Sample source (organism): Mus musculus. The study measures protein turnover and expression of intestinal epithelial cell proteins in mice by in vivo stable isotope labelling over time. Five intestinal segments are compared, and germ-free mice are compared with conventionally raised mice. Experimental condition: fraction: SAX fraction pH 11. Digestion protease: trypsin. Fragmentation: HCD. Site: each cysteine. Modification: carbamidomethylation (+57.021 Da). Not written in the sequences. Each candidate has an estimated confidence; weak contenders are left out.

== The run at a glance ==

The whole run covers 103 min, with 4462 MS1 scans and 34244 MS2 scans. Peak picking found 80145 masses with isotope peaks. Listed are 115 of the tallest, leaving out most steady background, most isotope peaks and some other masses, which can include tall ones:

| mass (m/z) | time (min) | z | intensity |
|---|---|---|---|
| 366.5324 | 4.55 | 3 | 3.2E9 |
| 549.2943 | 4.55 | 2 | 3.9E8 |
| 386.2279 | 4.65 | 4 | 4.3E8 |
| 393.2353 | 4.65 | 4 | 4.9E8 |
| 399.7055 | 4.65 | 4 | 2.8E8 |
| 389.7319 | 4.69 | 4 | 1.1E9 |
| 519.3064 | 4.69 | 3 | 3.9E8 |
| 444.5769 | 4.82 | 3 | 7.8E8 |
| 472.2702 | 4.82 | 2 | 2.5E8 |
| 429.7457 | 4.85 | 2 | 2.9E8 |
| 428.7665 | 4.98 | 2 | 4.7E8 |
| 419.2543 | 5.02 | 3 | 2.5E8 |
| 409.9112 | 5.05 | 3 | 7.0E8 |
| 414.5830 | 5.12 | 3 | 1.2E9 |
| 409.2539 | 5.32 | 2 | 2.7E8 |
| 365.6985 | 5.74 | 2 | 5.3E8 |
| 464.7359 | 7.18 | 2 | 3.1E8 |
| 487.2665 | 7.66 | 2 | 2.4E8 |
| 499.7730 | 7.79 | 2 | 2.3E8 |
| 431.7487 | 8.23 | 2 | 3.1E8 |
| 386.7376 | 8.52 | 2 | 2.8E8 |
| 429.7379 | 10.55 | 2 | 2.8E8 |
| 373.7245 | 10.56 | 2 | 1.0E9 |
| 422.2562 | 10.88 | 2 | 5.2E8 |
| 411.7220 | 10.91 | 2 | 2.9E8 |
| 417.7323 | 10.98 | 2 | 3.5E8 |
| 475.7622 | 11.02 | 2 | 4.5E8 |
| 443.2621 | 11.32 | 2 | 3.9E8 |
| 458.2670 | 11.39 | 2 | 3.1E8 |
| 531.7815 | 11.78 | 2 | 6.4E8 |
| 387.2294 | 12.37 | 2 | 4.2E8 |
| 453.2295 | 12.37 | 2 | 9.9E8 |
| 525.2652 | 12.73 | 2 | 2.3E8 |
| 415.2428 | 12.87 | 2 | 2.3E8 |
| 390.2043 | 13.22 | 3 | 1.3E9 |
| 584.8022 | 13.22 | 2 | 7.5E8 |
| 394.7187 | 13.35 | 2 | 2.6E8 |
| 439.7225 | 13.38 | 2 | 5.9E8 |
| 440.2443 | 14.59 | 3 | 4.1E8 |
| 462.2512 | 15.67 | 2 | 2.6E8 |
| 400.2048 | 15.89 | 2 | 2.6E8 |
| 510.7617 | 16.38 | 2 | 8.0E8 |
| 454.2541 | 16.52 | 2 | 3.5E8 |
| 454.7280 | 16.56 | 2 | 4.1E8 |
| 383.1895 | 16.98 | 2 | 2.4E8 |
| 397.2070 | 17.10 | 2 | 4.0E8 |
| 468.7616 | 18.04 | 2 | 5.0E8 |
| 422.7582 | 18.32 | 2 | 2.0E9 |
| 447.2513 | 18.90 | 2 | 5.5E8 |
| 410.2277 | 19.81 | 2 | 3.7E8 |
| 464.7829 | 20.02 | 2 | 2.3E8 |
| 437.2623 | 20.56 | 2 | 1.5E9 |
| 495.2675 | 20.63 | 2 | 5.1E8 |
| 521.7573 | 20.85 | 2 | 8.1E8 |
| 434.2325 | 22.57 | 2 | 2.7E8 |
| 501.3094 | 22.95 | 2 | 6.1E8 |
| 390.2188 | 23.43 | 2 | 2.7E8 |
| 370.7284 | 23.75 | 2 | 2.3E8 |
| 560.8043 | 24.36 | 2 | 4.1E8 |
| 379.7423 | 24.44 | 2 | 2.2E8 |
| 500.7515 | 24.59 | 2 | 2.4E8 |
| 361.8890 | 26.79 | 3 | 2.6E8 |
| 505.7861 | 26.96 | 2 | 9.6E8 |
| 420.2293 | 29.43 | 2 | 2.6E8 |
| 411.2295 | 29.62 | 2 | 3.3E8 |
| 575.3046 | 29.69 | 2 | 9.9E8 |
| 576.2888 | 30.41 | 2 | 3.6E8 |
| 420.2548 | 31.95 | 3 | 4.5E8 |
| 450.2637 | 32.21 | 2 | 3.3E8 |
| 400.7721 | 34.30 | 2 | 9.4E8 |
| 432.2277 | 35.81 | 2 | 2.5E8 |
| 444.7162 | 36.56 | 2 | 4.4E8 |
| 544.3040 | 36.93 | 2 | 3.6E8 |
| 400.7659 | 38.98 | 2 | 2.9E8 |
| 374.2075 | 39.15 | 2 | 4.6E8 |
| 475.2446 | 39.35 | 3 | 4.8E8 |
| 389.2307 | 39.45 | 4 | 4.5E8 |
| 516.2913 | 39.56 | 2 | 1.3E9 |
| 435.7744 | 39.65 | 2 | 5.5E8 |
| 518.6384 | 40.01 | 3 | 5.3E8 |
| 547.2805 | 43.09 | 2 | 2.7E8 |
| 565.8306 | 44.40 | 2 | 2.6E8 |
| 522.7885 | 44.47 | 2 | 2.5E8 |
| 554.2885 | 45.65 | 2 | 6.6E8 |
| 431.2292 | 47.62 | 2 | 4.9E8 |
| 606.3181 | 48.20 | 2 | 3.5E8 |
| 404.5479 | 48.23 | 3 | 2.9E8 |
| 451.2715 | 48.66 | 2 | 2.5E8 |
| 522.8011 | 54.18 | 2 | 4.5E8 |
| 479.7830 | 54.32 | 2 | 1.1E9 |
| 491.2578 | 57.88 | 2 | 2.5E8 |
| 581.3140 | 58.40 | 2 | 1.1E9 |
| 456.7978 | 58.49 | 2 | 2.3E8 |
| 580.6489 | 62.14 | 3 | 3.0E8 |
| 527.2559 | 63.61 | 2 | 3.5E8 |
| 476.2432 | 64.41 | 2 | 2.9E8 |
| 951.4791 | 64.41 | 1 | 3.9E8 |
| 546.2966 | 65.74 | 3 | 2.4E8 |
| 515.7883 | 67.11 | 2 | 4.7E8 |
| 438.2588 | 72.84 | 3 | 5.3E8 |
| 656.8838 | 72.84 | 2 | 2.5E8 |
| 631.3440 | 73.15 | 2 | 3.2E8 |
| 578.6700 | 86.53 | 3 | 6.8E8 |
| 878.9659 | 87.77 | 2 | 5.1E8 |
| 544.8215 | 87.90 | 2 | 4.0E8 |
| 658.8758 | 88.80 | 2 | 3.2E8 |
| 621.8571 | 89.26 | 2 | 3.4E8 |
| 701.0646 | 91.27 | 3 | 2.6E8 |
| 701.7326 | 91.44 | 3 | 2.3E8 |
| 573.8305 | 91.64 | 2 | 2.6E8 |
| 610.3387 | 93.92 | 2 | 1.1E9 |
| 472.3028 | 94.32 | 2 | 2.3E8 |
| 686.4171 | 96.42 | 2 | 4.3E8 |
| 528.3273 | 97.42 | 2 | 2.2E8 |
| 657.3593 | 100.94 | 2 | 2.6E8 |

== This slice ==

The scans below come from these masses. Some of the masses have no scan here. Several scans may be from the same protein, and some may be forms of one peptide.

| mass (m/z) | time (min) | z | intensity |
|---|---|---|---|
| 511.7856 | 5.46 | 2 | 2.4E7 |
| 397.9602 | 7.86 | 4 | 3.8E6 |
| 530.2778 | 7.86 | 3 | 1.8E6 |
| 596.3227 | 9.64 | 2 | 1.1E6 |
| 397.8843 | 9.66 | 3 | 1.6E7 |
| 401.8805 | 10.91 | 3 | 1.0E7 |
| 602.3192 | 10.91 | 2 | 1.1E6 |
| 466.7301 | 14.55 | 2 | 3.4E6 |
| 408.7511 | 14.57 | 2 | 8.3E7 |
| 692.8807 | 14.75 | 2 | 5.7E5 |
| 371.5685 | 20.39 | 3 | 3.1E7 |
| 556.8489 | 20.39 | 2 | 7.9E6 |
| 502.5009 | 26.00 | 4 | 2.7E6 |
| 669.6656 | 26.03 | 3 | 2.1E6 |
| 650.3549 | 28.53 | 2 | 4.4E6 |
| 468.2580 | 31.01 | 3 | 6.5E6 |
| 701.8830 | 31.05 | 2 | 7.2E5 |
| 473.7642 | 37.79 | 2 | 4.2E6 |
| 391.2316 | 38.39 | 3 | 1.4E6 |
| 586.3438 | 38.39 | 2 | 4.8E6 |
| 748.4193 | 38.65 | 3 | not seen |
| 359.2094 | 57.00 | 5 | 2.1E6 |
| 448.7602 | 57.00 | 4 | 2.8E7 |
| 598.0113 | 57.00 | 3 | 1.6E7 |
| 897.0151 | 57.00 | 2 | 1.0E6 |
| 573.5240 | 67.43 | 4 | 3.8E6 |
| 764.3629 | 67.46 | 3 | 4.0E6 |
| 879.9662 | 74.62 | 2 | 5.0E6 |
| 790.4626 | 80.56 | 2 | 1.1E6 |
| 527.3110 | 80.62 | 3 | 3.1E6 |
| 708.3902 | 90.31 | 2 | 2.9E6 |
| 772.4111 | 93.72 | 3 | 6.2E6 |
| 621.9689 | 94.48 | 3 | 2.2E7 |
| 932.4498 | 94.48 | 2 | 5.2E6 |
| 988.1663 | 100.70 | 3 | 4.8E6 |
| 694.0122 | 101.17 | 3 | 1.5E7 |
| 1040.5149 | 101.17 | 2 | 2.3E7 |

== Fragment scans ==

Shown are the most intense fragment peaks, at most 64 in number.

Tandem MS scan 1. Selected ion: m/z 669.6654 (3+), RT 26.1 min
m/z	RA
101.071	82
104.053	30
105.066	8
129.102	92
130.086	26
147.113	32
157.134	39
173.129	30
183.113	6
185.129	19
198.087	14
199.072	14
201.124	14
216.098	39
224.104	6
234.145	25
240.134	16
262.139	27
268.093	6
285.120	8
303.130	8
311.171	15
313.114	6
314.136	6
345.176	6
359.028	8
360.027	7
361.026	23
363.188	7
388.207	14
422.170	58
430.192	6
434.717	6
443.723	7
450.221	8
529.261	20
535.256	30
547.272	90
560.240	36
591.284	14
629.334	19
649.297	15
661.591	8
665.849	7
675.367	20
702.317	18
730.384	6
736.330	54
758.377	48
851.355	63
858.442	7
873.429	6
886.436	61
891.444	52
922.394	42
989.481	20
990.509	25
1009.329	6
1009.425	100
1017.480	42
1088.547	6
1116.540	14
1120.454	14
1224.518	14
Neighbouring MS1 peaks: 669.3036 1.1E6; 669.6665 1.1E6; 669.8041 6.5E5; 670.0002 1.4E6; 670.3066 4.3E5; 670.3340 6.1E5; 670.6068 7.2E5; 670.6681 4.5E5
Peak annotations: y_1-H2O 129.102, y_5 547.272, imm. Q 101.071, b_8 886.436, y_8 891.444, b_7 758.377, b_9 1017.480, a_2 157.134, y_1 147.113, imm. M 104.053, y_1-NH3 130.086, y_9 990.509, y_2 234.145, a_9 989.481, y_5-H2O 529.261, y_6 675.367, b_2 185.129, b_6 629.334, b_10 1116.540, y_4 450.221, b_8 2+ 443.723, y_3 363.188, a_8 858.442, PSE internal 314.136, b_8-H2O 2+ 434.717, a_7 730.384, a_10 1088.547, y_8-H2O 873.429, y_3-H2O 345.176
Best hit: ALSRSNEQMVSEKPSESK
Confidence: very strong
Other possibilities: none close
Source protein: Calpastatin (Cast, P51125)

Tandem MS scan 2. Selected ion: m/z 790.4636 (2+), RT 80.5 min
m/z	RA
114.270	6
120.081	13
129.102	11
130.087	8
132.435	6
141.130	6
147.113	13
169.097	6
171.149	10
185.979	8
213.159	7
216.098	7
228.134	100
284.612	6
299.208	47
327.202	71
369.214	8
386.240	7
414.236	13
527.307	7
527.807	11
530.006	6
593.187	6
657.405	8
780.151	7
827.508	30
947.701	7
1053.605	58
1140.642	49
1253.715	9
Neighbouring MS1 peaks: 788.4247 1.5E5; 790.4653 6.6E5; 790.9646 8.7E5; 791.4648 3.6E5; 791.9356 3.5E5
Peak annotations: b_3 228.134, b_4 327.202, y_10 1053.605, y_11 1140.642, a_4 299.208, y_8 827.508, y_1 147.113, y_1-H2O 129.102, y_12 1253.715, y_6 657.405, LSPA internal 369.214, y_1-NH3 130.087, y_10 2+ 527.307, LV internal 213.159, PA internal 169.097
Best hit: GGLVISPEGLSPAVRK
Confidence: strong
Other possibilities: none close
Source protein: Acyl-CoA dehydrogenase family member 10 (Acad10, Q8K370)

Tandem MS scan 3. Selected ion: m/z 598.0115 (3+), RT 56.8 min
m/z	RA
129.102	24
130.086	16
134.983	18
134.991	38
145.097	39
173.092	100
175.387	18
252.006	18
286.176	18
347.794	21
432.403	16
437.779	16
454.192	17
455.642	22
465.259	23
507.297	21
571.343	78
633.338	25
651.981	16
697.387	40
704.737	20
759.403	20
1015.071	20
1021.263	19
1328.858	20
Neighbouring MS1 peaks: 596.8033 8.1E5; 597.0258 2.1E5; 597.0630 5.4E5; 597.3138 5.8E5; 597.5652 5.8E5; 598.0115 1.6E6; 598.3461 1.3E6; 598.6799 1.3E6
Peak annotations: b_2 173.092, y_11 2+ 571.343, y_13 2+ 697.387, y_3 2+ 145.097, b_6-H2O 633.338, y_1-H2O 129.102, b_3 286.176, y_1-NH3 130.086
Best hit: TALIHDGLARGIREAAK
Confidence: strong
Other possibilities: none close
Source protein: Small ribosomal subunit protein eS12 (Rps12, P63323)

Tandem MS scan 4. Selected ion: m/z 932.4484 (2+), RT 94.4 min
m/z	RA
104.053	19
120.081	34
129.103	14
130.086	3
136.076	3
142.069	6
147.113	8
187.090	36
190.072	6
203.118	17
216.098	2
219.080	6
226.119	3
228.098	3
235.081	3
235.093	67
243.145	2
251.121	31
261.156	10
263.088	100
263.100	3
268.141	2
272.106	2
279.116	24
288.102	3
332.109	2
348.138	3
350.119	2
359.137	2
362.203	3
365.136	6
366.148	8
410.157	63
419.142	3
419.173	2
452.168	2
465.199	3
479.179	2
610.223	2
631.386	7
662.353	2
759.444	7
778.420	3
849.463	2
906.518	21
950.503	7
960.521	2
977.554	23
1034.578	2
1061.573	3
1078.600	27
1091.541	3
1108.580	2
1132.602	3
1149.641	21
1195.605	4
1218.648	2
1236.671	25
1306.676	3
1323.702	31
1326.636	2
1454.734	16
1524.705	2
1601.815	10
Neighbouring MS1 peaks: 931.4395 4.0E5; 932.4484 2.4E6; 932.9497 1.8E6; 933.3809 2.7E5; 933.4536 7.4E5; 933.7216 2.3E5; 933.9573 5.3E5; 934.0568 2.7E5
Peak annotations: b_2 263.088, a_2 235.093, b_3 410.157, imm. F 120.081, MF-CO internal 251.121, y_12 1323.702, y_9 1078.600, y_11 1236.671, MF internal 279.116, y_8 977.554, y_10 1149.641, y_7 906.518, imm. M 104.053, y_13 1454.734, y_1-H2O 129.103, y_14 1601.815, y_2 261.156, y_1 147.113, FMS internal 366.148, y_6 759.444, y_5 631.386, MS internal 219.080, FMS-H2O internal 348.138, y_10-NH3 1132.602, y_9-NH3 1061.573, y_1-NH3 130.086, y_3 362.203, y_12-NH3 1306.676, y_8-NH3 960.521, y_12 2+ 662.353, TN internal 216.098, b_5-H2O 610.223, y_11-H2O 1218.648, y_2-H2O 243.145
Best hit: MMFMSSATAFQRITNK
Confidence: very strong
Other possibilities: none close
Source protein: Microsomal glutathione S-transferase 1 (Mgst1, Q91VS7)

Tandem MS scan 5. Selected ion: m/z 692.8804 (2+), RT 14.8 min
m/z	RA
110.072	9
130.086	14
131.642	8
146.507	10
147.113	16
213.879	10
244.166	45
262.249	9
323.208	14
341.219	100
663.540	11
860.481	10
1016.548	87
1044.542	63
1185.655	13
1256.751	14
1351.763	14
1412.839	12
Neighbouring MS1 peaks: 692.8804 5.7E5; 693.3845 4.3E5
Peak annotations: y_3 341.219, a_11 1016.548, b_11 1044.542, y_2 244.166, y_1 147.113, y_1-NH3 130.086, y_3-H2O 323.208, y_12 1185.655
Best hit: AQSAGVTRSSVPPK
Confidence: strong
Other possibilities: none close
Source protein: Calpastatin (Cast, P51125)

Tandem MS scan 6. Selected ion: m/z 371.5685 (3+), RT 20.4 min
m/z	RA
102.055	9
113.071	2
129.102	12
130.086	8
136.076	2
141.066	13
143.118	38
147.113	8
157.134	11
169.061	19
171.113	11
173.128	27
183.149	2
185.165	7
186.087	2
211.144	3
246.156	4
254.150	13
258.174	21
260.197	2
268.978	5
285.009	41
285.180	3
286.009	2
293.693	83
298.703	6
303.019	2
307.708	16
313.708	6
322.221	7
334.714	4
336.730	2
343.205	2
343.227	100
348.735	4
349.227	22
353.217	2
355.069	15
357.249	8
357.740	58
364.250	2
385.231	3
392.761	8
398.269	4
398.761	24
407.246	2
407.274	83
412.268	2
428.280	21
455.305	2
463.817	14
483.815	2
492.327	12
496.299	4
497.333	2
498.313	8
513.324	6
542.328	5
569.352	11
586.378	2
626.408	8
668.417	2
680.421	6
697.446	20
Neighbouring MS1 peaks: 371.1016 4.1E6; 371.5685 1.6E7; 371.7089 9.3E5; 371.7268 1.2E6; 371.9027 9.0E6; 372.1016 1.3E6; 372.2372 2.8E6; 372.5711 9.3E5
Peak annotations: y_7 2+ 407.274, y_6 2+ 357.740, y_7-NH3 2+ 398.761, y_6-NH3 2+ 349.227, y_6-NH3 697.446, b_2-H2O 169.061, y_8 2+ 463.817, y_1-H2O 129.102, y_9 2+ 492.327, a_1 102.055, y_1 147.113, y_5-NH3 626.408, y_1-NH3 130.086, y_5 2+ 322.221, y_5-NH3 2+ 313.708, y_4-NH3 513.324, y_8-NH3 2+ 455.305, y_9-NH3 2+ 483.815, ALRR internal 497.333
Best hit: EGIVALRRAK
Confidence: very strong
Other possibilities: none close
Source protein: T-complex protein 1 subunit zeta (Cct6a, P80317)

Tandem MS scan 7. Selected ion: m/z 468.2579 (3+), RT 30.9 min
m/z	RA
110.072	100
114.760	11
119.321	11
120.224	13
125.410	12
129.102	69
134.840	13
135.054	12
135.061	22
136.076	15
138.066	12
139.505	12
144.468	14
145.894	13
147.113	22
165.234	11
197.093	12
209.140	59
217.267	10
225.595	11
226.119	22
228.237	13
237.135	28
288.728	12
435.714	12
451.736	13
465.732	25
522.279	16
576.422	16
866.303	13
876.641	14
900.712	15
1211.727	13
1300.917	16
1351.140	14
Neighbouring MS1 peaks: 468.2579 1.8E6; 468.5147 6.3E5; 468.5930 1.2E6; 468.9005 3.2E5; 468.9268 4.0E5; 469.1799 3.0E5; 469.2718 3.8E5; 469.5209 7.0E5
Peak annotations: imm. H 110.072, y_1-H2O 129.102, a_2 209.140, b_2 237.135, b_7 2+ 465.732, y_1 147.113, b_8 2+ 522.279, imm. Y 136.076
Best hit: HVYPRNYIVNK
Confidence: strong
Other possibilities: none close
Source protein: Acyl-coenzyme A diphosphatase NUDT19 (Nudt19, P11930)

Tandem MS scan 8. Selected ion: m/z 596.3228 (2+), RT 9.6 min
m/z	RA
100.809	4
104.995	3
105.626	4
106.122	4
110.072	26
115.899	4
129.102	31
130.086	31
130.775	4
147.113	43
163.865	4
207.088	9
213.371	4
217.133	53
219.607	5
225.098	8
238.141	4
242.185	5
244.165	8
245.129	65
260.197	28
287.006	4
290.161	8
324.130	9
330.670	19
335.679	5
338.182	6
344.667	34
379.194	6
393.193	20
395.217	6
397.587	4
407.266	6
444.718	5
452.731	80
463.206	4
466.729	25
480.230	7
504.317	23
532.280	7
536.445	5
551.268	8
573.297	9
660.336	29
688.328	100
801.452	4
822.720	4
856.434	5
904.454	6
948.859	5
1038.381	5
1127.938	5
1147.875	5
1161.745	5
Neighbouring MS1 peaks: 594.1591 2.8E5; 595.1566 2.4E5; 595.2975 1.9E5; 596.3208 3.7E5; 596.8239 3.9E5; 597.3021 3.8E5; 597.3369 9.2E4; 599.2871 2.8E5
Peak annotations: b_6 688.328, PF internal 245.129, PF-CO internal 217.133, y_1 147.113, b_6 2+ 344.667, y_1-H2O 129.102, y_1-NH3 130.086, a_6 660.336, y_2 260.197, imm. H 110.072, b_8 2+ 466.729, y_4 504.317, b_7 2+ 393.193, b_3 324.130, b_5 551.268, b_4 480.230, y_3 407.266, y_2-H2O 242.185, b_4-NH3 463.206
Best hit: DAHRAHPFIK
Confidence: very strong
Other possibilities: none close
Source protein: Coatomer subunit epsilon (Cope, O89079)

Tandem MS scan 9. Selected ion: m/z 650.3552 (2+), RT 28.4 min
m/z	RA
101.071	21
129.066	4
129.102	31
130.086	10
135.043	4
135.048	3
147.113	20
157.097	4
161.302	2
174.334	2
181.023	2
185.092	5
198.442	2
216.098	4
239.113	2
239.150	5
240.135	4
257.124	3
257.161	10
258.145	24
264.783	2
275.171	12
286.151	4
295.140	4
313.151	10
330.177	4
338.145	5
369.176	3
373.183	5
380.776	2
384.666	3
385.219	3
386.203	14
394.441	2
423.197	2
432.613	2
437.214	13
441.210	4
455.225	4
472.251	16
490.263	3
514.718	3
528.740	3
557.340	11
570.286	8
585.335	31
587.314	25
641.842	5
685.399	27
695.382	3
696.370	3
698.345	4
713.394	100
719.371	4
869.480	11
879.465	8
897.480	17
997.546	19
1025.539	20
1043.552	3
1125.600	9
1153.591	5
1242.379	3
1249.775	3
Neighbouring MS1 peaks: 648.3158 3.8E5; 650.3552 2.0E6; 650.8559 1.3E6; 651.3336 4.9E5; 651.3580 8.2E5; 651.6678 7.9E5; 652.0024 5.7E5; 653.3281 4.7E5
Peak annotations: b_6 713.394, b_5 585.335, y_1-H2O 129.102, a_6 685.399, y_5 587.314, y_2-NH3 258.145, imm. Q 101.071, b_9 1025.539, y_1 147.113, a_9 997.546, b_8 897.480, b_4 472.251, y_3-NH3 386.203, y_2 275.171, a_5 557.340, a_8 869.480, y_1-NH3 130.086, QPS internal 313.151, y_2-H2O 257.161, a_10 1125.600, y_5-NH3 570.286, b_8-H2O 879.465, b_10 1153.591, precursor-NH3 2+ 641.842, b_3 373.183, PS internal 185.092, QPS-H2O internal 295.140, b_2 286.151, QPSQ internal 441.210, PS-CO internal 157.097, SQ internal 216.098, b_4-NH3 455.225, y_6-NH3 698.345, b_6-H2O 695.382, QQ internal 257.124, y_3-H2O 385.219, b_6-NH3 696.370, y_4 490.263
Best hit: [Acetyl]-SRSVLQPSQQK
Confidence: very strong
Other possibilities: none close
Source protein: Nck-associated protein 1 (Nckap1, P28660)

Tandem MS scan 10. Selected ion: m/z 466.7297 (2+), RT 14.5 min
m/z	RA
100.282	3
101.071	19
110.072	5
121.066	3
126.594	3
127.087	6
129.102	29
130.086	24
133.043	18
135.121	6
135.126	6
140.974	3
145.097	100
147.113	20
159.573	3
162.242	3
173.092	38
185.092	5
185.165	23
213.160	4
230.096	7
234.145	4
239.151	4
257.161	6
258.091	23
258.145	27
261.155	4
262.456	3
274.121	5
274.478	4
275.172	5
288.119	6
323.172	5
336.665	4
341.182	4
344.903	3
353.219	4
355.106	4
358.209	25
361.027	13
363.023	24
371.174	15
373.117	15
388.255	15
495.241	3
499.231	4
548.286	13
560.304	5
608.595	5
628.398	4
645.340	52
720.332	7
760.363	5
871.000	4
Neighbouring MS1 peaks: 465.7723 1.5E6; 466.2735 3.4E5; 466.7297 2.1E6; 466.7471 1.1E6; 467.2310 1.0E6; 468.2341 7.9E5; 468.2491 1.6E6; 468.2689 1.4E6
Peak annotations: a_2 145.097, y_5 645.340, b_2 173.092, y_1-H2O 129.102, y_2-NH3 258.145, y_1-NH3 130.086, PC internal 258.091, y_1 147.113, imm. Q 101.071, imm. C(cam) 133.043, DPC internal 373.117, y_3 388.255, PCL internal 371.174, y_4 548.286, PC-CO internal 230.096, y_2-H2O 257.161, b_3 288.119, y_2 275.172, y_6 760.363, CL internal 274.121, y_5 2+ 323.172, PCLQ internal 499.231
Best hit: TADPCLQK
Confidence: very strong
Other possibilities: none close
Source protein: Growth hormone-regulated TBC protein 1 (Grtp1, Q9D3N8)

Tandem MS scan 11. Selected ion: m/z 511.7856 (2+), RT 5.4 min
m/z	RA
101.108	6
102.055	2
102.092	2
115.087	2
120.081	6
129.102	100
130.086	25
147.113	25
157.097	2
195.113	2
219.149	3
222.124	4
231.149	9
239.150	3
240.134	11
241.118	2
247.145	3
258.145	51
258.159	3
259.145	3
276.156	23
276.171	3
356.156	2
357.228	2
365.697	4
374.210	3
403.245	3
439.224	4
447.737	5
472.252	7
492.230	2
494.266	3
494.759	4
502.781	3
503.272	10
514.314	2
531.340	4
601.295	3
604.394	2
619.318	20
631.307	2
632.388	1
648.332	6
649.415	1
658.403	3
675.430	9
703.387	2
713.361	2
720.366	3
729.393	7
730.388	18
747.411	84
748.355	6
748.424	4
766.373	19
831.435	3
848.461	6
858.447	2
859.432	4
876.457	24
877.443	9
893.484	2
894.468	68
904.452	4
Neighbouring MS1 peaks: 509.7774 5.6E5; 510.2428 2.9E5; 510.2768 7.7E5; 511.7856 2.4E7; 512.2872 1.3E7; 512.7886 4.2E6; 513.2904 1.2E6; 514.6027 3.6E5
Peak annotations: y_1-H2O 129.102, b_6 747.411, y_7 894.468, y_2-H2O 258.145, y_1 147.113, y_1-NH3 130.086, b_7 876.457, y_2 276.156, b_6-NH3 730.388, precursor-NH3 2+ 503.272, y_7-NH3 877.443, VRTD internal 472.252, a_7 848.461, y_5 648.332, imm. F 120.081, a_1 101.108, y_7 2+ 447.737, b_4 531.340, b_7-NH3 859.432, y_7-NH3 2+ 439.224, b_6-NH3 2+ 365.697, b_2-H2O 258.159, FVR internal 403.245, FV-CO internal 219.149, b_2 276.171, b_2-NH3 259.145, precursor-H2O 2+ 502.781, b_6 2+ 374.210, FV internal 247.145, y_4 492.230, b_3-H2O 357.228, imm. E 102.055, b_7-H2O 858.447, a_5 604.394, b_4-NH3 514.314, y_5-NH3 631.307, b_5 632.388
Best hit: KFVRTDEK
Confidence: very strong
Other possibilities: none close
Source protein: Microsomal glutathione S-transferase 1 (Mgst1, Q91VS7)

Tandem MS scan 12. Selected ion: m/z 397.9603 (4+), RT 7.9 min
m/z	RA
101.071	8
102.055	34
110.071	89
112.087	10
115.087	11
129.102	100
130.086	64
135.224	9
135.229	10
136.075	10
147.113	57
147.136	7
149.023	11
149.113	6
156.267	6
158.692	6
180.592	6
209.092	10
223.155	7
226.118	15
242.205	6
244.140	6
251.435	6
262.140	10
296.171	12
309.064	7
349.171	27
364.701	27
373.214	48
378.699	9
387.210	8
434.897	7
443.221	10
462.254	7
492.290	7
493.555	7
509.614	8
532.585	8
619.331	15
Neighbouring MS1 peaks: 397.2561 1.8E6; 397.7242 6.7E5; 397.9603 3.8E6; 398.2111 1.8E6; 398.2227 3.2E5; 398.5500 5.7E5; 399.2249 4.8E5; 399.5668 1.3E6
Peak annotations: y_1-H2O 129.102, imm. H 110.071, y_1-NH3 130.086, y_1 147.113, imm. E 102.055, y_3 349.171, b_5-NH3 619.331, b_2-H2O 226.118, b_7-NH3 2+ 443.221, imm. R-NH3 112.087, y_2 262.140, b_6-NH3 2+ 378.699, b_6 2+ 387.210, imm. Q 101.071, y_4 462.254
Best hit: KDRVHHEPQLSDK
Confidence: strong
Other possibilities: none close
Source protein: Calumenin (Calu, O35887)

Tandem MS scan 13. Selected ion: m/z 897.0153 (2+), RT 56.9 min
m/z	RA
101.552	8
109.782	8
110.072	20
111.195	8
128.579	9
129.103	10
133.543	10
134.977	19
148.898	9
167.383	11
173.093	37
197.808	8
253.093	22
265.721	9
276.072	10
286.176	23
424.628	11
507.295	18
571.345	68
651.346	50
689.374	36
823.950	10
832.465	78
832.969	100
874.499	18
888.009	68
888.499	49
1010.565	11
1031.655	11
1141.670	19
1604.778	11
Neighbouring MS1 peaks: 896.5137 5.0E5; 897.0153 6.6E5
Peak annotations: y_11 2+ 571.345, precursor-NH3 2+ 888.009, b_6 651.346, b_2 173.093, b_3 286.176, imm. H 110.072, y_11 1141.670, y_1-H2O 129.103
Best hit: TALIHDGLARGIREAAK via the M+1 peak
Confidence: weak
Other possibilities: none close
Source protein: Small ribosomal subunit protein eS12 (Rps12, P63323), if the peptide is right

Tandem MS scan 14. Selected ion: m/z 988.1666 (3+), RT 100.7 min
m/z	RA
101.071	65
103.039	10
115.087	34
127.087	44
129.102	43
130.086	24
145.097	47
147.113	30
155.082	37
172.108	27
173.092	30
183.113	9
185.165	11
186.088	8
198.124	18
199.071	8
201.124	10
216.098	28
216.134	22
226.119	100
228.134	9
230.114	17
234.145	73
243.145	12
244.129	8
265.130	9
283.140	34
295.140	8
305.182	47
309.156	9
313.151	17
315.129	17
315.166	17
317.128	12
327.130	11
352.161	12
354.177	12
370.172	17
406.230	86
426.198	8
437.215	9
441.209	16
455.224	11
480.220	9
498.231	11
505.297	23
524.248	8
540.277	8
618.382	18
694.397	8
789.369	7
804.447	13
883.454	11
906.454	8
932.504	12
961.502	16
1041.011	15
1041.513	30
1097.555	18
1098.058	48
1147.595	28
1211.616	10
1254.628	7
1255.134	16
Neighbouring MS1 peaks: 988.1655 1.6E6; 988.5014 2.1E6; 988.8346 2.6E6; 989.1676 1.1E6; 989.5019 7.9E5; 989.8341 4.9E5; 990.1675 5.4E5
Peak annotations: PQ internal 226.119, y_4 406.230, y_2 234.145, imm. Q 101.071, a_2 145.097, y_3 305.182, y_1-H2O 129.102, b_2-H2O 155.082, GPQ internal 283.140, y_1 147.113, b_2 173.092, y_19 2+ isotope 1041.513, QS internal 216.098, y_1-NH3 130.086, y_5 505.297, y_2-H2O 216.134, y_20 2+ 1097.555, y_6 618.382, PQ-CO internal 198.124, SQV internal 315.166, QGE internal 315.129, b_3 230.114, GPQS internal 370.172, PQS internal 313.151, y_23 2+ isotope 1255.134, PQSQ internal 441.209, y_19 2+ 1041.011, y_8 804.447, AGPQ internal 354.177, CGV internal 317.128, y_9 932.504, b_5 455.224, SL internal 201.124, b_4-H2O 309.156, b_5-H2O 437.215, QV internal 228.134, SL-H2O internal 183.113, PQS-H2O internal 295.140, y_13 2+ 694.397, QG internal 186.088, b_6-H2O 524.248, PQSQV internal 540.277, y_23 2+ 1254.628
Best hit: TAGPQSQVLCGVMMDRSLVQGELVTASK
Confidence: very strong
Other possibilities: none close
Source protein: Alpha-adducin (Add1, Q9QYC0)

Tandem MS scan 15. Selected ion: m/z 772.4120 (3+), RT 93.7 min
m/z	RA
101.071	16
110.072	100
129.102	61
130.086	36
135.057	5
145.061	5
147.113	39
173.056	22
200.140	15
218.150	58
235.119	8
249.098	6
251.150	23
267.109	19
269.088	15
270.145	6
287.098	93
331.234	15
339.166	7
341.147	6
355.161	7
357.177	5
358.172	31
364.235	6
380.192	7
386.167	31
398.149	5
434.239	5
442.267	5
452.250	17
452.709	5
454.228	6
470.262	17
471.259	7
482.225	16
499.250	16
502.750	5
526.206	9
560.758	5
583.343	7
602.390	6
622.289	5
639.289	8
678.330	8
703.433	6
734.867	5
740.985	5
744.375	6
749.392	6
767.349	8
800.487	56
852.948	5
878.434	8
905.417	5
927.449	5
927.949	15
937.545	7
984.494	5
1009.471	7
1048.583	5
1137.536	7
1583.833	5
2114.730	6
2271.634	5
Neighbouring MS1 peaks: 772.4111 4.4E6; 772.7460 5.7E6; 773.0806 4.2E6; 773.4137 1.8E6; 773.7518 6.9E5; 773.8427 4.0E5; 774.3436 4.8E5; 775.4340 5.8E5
Peak annotations: imm. H 110.072, b_3 287.098, y_1-H2O 129.102, y_2 218.150, y_8 800.487, y_1 147.113, y_1-NH3 130.086, a_4 358.172, b_4 386.167, LH internal 251.150, b_2 173.056, HE internal 267.109, PTASL internal 470.262, b_5 499.250, b_5-NH3 482.225, imm. Q 101.071, b_17-NH3 2+ 927.949, y_2-H2O 200.140, b_3-H2O 269.088, y_3 331.234, HEMQ internal 526.206, b_8 878.434, HP internal 235.119, a_5 471.259, b_9 1009.471, y_9 937.545, LHE internal 380.192, b_10 1137.536, PTASLI internal 583.343, y_6 602.390, LLH internal 364.235, PTA internal 270.145, HE-H2O internal 249.098, y_7 703.433, b_7 749.392, b_17-H2O 2+ 927.449, PTAS internal 357.177, b_18-NH3 2+ 984.494, b_10-NH3 2+ 560.758, y_10-NH3 1048.583, HEM internal 398.149, a_2 145.061
Best hit: DGNVLLHEMQIQHPTASLIAK
Confidence: moderate
Other possibilities: DGNVLLHEMQIQHPTASIIAK, very weak
The I/L forms fit the peaks equally well.
Source protein: T-complex protein 1 subunit zeta (Cct6a, P80317) (or a close relative)

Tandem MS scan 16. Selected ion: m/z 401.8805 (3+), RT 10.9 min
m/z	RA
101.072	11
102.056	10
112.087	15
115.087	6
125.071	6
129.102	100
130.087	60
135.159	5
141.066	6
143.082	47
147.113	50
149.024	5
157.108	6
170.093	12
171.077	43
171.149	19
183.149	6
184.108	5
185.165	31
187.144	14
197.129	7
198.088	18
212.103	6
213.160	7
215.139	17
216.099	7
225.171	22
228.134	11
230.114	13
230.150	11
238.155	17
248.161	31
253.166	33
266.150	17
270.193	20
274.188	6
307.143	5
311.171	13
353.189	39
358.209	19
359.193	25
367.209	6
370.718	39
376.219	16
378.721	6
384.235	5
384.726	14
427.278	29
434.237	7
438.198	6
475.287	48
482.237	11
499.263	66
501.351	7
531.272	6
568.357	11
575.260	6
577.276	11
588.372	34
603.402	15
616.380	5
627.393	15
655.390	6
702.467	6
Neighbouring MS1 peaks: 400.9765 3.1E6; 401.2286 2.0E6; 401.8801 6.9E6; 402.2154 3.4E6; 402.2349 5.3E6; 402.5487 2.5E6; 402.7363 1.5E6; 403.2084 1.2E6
Peak annotations: y_1-H2O 129.102, b_4 499.263, y_1-NH3 130.087, y_1 147.113, y_5 2+ 353.189, b_2-NH3 253.166, b_2 270.193, imm. R-NH3 112.087, b_6 2+ 384.726, b_4-NH3 482.237, imm. E 102.056, y_4-NH3 575.260, b_3-NH3 367.209, y_2 307.143, b_3 384.235, b_3-NH3 2+ 184.108
Best hit: RINDIRECK
Confidence: very strong
Other possibilities: none close
Source protein: Nck-associated protein 1 (Nckap1, P28660)

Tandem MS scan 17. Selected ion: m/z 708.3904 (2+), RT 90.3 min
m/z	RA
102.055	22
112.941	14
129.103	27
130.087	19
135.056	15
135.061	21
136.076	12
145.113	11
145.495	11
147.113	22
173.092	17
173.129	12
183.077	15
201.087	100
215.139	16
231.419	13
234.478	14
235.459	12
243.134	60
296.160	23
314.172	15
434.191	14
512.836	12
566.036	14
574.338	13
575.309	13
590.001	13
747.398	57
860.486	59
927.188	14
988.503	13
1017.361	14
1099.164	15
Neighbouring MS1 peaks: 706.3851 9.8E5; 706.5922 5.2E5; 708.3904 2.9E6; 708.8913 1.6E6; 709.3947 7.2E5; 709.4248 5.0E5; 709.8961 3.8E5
Peak annotations: b_2 201.087, LE internal 243.134, y_8 860.486, y_7 747.398, y_1-H2O 129.103, b_3-H2O 296.160, y_1 147.113, a_1 102.055, y_1-NH3 130.087, a_2 173.092, LE-CO internal 215.139, b_3 314.172, b_2-H2O 183.077
Best hit: EALEILNTNSLAK
Confidence: strong
Other possibilities: none close
Source protein: Nesprin-2 (Syne2, Q6ZWQ0)

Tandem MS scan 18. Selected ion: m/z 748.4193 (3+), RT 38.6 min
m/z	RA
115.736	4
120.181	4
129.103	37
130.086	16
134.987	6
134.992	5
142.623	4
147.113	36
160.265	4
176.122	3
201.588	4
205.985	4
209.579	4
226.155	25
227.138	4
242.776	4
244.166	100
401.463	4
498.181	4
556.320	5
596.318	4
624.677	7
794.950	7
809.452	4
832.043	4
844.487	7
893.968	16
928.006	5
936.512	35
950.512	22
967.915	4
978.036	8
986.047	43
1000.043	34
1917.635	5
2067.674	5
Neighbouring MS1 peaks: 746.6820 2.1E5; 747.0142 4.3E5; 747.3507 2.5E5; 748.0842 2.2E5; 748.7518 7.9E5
Peak annotations: y_2 244.166, y_1-H2O 129.103, y_1 147.113, b_18 2+ 1000.043, y_2-H2O 226.155, b_17 2+ 950.512, y_1-NH3 130.086, b_16 2+ 893.968, y_2-NH3 227.138
Best hit: APDNRETLGHKPRVTNIVPK via the M+1 peak
Confidence: weak
Other possibilities: none close
Source protein: Dolichyl-diphosphooligosaccharide--protein glycosyltransferase subunit STT3B (Stt3b, Q3TDQ1), if the peptide is right

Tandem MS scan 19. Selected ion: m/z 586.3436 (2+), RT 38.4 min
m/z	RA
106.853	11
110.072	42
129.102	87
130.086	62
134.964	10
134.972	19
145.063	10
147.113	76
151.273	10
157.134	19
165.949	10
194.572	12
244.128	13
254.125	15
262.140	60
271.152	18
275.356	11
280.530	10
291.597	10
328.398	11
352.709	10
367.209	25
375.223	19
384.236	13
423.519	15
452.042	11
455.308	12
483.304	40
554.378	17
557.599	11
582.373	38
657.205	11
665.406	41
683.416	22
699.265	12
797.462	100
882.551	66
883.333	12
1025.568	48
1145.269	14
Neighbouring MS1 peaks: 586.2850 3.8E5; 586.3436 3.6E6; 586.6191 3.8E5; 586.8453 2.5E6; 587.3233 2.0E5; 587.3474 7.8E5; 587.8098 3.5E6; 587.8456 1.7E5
Peak annotations: b_7 797.462, y_1-H2O 129.102, y_1 147.113, y_1-NH3 130.086, y_2 262.140, b_9 1025.568, b_6-H2O 665.406, b_4 483.304, b_5 582.373, b_3-NH3 367.209, b_6 683.416, y_3 375.223, b_2 271.152, a_5 554.378, b_2-NH3 254.125, b_3 384.236, y_2-H2O 244.128, a_4 455.308
Best hit: NRLVVTNLDK
Confidence: very strong
Other possibilities: none close
Source protein: Nck-associated protein 1 (Nckap1, P28660)

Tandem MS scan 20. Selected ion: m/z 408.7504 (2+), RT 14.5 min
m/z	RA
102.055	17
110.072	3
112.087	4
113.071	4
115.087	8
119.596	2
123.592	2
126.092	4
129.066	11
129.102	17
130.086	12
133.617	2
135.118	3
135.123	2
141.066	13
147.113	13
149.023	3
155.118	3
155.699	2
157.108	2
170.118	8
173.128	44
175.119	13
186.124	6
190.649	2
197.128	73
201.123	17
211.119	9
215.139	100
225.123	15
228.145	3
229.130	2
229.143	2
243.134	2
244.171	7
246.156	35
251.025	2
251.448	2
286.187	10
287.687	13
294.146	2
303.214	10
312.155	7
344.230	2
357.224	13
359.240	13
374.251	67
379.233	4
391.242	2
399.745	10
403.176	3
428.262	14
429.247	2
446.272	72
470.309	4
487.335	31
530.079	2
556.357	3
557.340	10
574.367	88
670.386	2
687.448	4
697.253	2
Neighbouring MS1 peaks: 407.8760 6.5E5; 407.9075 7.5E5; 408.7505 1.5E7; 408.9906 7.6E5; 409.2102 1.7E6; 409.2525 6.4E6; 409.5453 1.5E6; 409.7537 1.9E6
Peak annotations: a_2 215.139, y_5 574.367, y_3 374.251, LS-CO internal 173.128, y_4 487.335, LS internal 201.123, a_1 102.055, y_1-H2O 129.102, b_2-H2O 225.123, SLAR internal 428.262, y_3-NH3 357.224, y_5 2+ 287.687, y_1 147.113, y_1-NH3 130.086, y_5-NH3 557.340, precursor-H2O 2+ 399.745, y_2-NH3 286.187, y_2 303.214, y_4 2+ 244.171, b_3-H2O 312.155, imm. R-NH3 112.087, y_6 687.448, y_4-NH3 470.309, y_5-H2O 556.357, AR internal 228.145, y_6 2+ 344.230, b_6 670.386, b_2 243.134
Best hit: ELSLARK
Confidence: very strong
Other possibilities: none close
Source protein: NADH dehydrogenase [ubiquinone] 1 alpha subcomplex subunit 5 (Ndufa5, Q9CPP6)

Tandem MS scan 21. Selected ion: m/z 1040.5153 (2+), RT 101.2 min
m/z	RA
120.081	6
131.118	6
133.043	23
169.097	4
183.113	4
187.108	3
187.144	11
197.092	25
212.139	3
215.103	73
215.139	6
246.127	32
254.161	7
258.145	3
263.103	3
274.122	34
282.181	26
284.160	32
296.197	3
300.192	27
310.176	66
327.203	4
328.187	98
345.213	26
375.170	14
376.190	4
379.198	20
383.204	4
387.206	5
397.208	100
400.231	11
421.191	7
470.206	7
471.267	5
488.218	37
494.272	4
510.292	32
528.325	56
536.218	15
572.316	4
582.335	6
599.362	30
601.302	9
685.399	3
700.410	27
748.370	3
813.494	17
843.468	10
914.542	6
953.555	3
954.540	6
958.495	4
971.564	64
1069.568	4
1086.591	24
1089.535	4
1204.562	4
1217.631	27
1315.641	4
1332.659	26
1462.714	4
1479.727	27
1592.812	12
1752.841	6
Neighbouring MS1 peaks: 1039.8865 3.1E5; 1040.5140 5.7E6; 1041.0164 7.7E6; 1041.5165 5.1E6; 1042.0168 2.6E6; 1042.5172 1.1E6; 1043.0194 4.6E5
Peak annotations: b_3 328.187, b_2 215.103, b_3-H2O 310.176, y_9 971.564, y_4 528.325, b_4 488.218, LC internal 274.122, LC-CO internal 246.127, y_5 599.362, y_6 700.410, a_3 300.192, y_11 1217.631, y_13 1479.727, y_12 1332.659, b_2-H2O 197.092, y_10 1086.591, imm. C(cam) 133.043, y_7 813.494, CLFD internal 536.218, TLC internal 375.170, y_14 1592.812, TL-CO internal 187.144, b_5 601.302, PR internal 254.161, CLF internal 421.191, b_4-H2O 470.206, y_8 914.542, y_15 1752.841, y_9-NH3 954.540, TL internal 215.139, imm. F 120.081, y_5-NH3 582.335, LCL internal 387.206, y_10-NH3 1069.568, LFD internal 376.190, AP internal 169.097, y_12-NH3 1315.641, y_2-NH3 258.145, FD internal 263.103, b_6 748.370, y_9-H2O 953.555, a_2 187.108
Best hit: [Acetyl]-ATLCLFDMDGTLTAPRQK
Confidence: very strong
Other possibilities: none close
Source protein: Phosphomannomutase 2 (Pmm2, Q9Z2M7)

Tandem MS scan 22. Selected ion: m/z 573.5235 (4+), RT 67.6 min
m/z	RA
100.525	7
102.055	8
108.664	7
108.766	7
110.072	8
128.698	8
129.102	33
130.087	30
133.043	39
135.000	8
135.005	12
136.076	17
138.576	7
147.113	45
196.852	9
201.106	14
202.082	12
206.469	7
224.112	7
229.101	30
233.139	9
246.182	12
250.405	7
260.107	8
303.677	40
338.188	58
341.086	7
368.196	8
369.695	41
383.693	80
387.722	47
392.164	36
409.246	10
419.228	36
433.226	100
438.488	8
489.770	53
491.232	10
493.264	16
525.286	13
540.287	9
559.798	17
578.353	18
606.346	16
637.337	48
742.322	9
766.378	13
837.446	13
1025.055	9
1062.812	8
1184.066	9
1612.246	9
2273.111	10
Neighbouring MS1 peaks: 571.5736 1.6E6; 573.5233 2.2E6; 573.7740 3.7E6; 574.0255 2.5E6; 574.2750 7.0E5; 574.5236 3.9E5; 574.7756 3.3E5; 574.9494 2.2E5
Peak annotations: b_7 2+ 433.226, b_6 2+ 383.693, b_8 2+ 489.770, y_5 637.337, y_1 147.113, b_5 2+ 303.677, imm. C(cam) 133.043, PMY internal 392.164, y_1-H2O 129.102, y_1-NH3 130.087, PM internal 229.101, a_5 578.353, imm. Y 136.076, b_10-H2O 2+ 559.798, b_4 493.264, b_5 606.346, PM-CO internal 201.106, b_6 766.378, b_9 2+ 525.286, SN internal 202.082, y_2 246.182, y_3 409.246, PMYV internal 491.232, y_4 540.287, CV internal 260.107, imm. H 110.072, imm. E 102.055
Best hit: RQAHLCVLASNCDEPMYVK
Confidence: very strong
Other possibilities: none close
Source protein: Small ribosomal subunit protein eS12 (Rps12, P63323)

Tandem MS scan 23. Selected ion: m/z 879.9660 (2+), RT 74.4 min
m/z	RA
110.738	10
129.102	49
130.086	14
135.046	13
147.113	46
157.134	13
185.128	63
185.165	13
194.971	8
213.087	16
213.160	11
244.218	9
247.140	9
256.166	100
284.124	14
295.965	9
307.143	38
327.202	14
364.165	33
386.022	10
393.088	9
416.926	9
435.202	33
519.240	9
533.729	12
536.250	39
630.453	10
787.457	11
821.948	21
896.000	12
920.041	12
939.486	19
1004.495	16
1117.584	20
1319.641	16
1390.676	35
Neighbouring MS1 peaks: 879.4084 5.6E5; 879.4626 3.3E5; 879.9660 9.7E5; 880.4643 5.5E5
Peak annotations: b_3 256.166, b_2 185.128, y_1-H2O 129.102, y_1 147.113, y_12 1390.676, y_9 1117.584, y_11 1319.641, y_8 1004.495, y_1-NH3 130.086, AALA internal 327.202, a_2 157.134
Best hit: LAALASDISEDRLQEK
Confidence: strong
Other possibilities: none close
Source protein: Nuclear pore complex protein Nup133 (Nup133, Q8R0G9)
Likely interfering peptide: DVRPITEQIAVTAGCK, charge 2, m/z 879.47; its peaks: y_2 307.143, y_3 364.165, y_4 435.202, y_5 536.250, b_8 939.486

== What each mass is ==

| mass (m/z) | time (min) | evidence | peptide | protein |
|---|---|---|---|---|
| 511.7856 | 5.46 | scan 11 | KFVRTDEK | Mgst1 |
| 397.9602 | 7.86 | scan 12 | KDRVHHEPQLSDK | Calu |
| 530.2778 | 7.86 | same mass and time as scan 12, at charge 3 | KDRVHHEPQLSDK | Calu |
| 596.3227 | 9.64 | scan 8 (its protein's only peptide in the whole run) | DAHRAHPFIK | Cope (rests on one peptide) |
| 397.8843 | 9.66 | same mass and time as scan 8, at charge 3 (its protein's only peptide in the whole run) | DAHRAHPFIK | Cope (rests on one peptide) |
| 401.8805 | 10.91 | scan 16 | RINDIRECK | Nckap1 |
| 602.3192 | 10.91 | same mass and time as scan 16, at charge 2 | RINDIRECK | Nckap1 |
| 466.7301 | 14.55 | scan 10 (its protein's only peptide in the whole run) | TADPCLQK | Grtp1 (rests on one peptide) |
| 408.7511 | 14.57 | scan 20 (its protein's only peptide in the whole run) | ELSLARK | Ndufa5 (rests on one peptide) |
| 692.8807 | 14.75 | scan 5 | AQSAGVTRSSVPPK | Cast |
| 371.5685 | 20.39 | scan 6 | EGIVALRRAK | Cct6a |
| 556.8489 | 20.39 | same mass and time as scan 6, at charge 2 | EGIVALRRAK | Cct6a |
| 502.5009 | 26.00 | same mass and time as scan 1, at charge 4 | ALSRSNEQMVSEKPSESK | Cast |
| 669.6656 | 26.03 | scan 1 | ALSRSNEQMVSEKPSESK | Cast |
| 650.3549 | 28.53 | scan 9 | [Acetyl]-SRSVLQPSQQK | Nckap1 |
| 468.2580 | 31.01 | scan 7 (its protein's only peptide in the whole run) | HVYPRNYIVNK | Nudt19 (rests on one peptide) |
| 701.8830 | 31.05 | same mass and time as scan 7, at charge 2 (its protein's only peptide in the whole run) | HVYPRNYIVNK | Nudt19 (rests on one peptide) |
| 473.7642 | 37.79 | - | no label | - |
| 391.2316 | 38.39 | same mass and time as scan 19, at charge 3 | NRLVVTNLDK | Nckap1 |
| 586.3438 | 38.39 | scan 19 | NRLVVTNLDK | Nckap1 |
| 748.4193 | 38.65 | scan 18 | APDNRETLGHKPRVTNIVPK via the M+1 peak (uncertain) | Stt3b, if the peptide is right |
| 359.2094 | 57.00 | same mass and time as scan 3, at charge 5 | TALIHDGLARGIREAAK | Rps12 |
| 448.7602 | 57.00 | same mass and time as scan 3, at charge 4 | TALIHDGLARGIREAAK | Rps12 |
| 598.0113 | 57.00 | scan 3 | TALIHDGLARGIREAAK | Rps12 |
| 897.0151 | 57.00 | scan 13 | TALIHDGLARGIREAAK via the M+1 peak (uncertain) | Rps12, if the peptide is right |
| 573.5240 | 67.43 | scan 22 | RQAHLCVLASNCDEPMYVK | Rps12 |
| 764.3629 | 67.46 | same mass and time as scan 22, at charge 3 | RQAHLCVLASNCDEPMYVK | Rps12 |
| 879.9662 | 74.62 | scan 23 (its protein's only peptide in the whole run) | LAALASDISEDRLQEK | Nup133 (rests on one peptide) |
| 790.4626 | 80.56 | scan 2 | GGLVISPEGLSPAVRK | Acad10 |
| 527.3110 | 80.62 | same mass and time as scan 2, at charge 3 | GGLVISPEGLSPAVRK | Acad10 |
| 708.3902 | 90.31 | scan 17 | EALEILNTNSLAK | Syne2 |
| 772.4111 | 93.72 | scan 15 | DGNVLLHEMQIQHPTASLIAK (I or L uncertain) | Cct6a (or a close relative) |
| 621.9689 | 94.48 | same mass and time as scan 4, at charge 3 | MMFMSSATAFQRITNK | Mgst1 |
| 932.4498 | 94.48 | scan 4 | MMFMSSATAFQRITNK | Mgst1 |
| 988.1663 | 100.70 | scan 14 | TAGPQSQVLCGVMMDRSLVQGELVTASK | Add1 |
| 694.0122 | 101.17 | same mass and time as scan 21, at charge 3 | [Acetyl]-ATLCLFDMDGTLTAPRQK | Pmm2 |
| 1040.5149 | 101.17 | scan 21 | [Acetyl]-ATLCLFDMDGTLTAPRQK | Pmm2 |

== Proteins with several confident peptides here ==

- Scans 1 and 5: 2 peptides of Calpastatin (Cast, P51125). These scans cover residues 161-178 and 342-355 of its 788 residues.
- Scans 3 and 22: 2 peptides of Small ribosomal subunit protein eS12 (Rps12, P63323). These scans cover residues 24-40 and 45-63 of its 132 residues. Scan 13 may belong here too.
- Scans 4 and 11: 2 peptides of Microsomal glutathione S-transferase 1 (Mgst1, Q91VS7). These scans cover residues 27-42 and 61-68 of its 155 residues.
- Scans 6 and 15: 2 peptides of T-complex protein 1 subunit zeta (Cct6a, P80317). These scans cover residues 59-79 and 308-317 of its 531 residues. 1 of the peptides could also come from a close relative.
- Scans 9, 16 and 19: 3 peptides of Nck-associated protein 1 (Nckap1, P28660). These scans cover residues 2-12, 320-328 and 668-677 of its 1128 residues.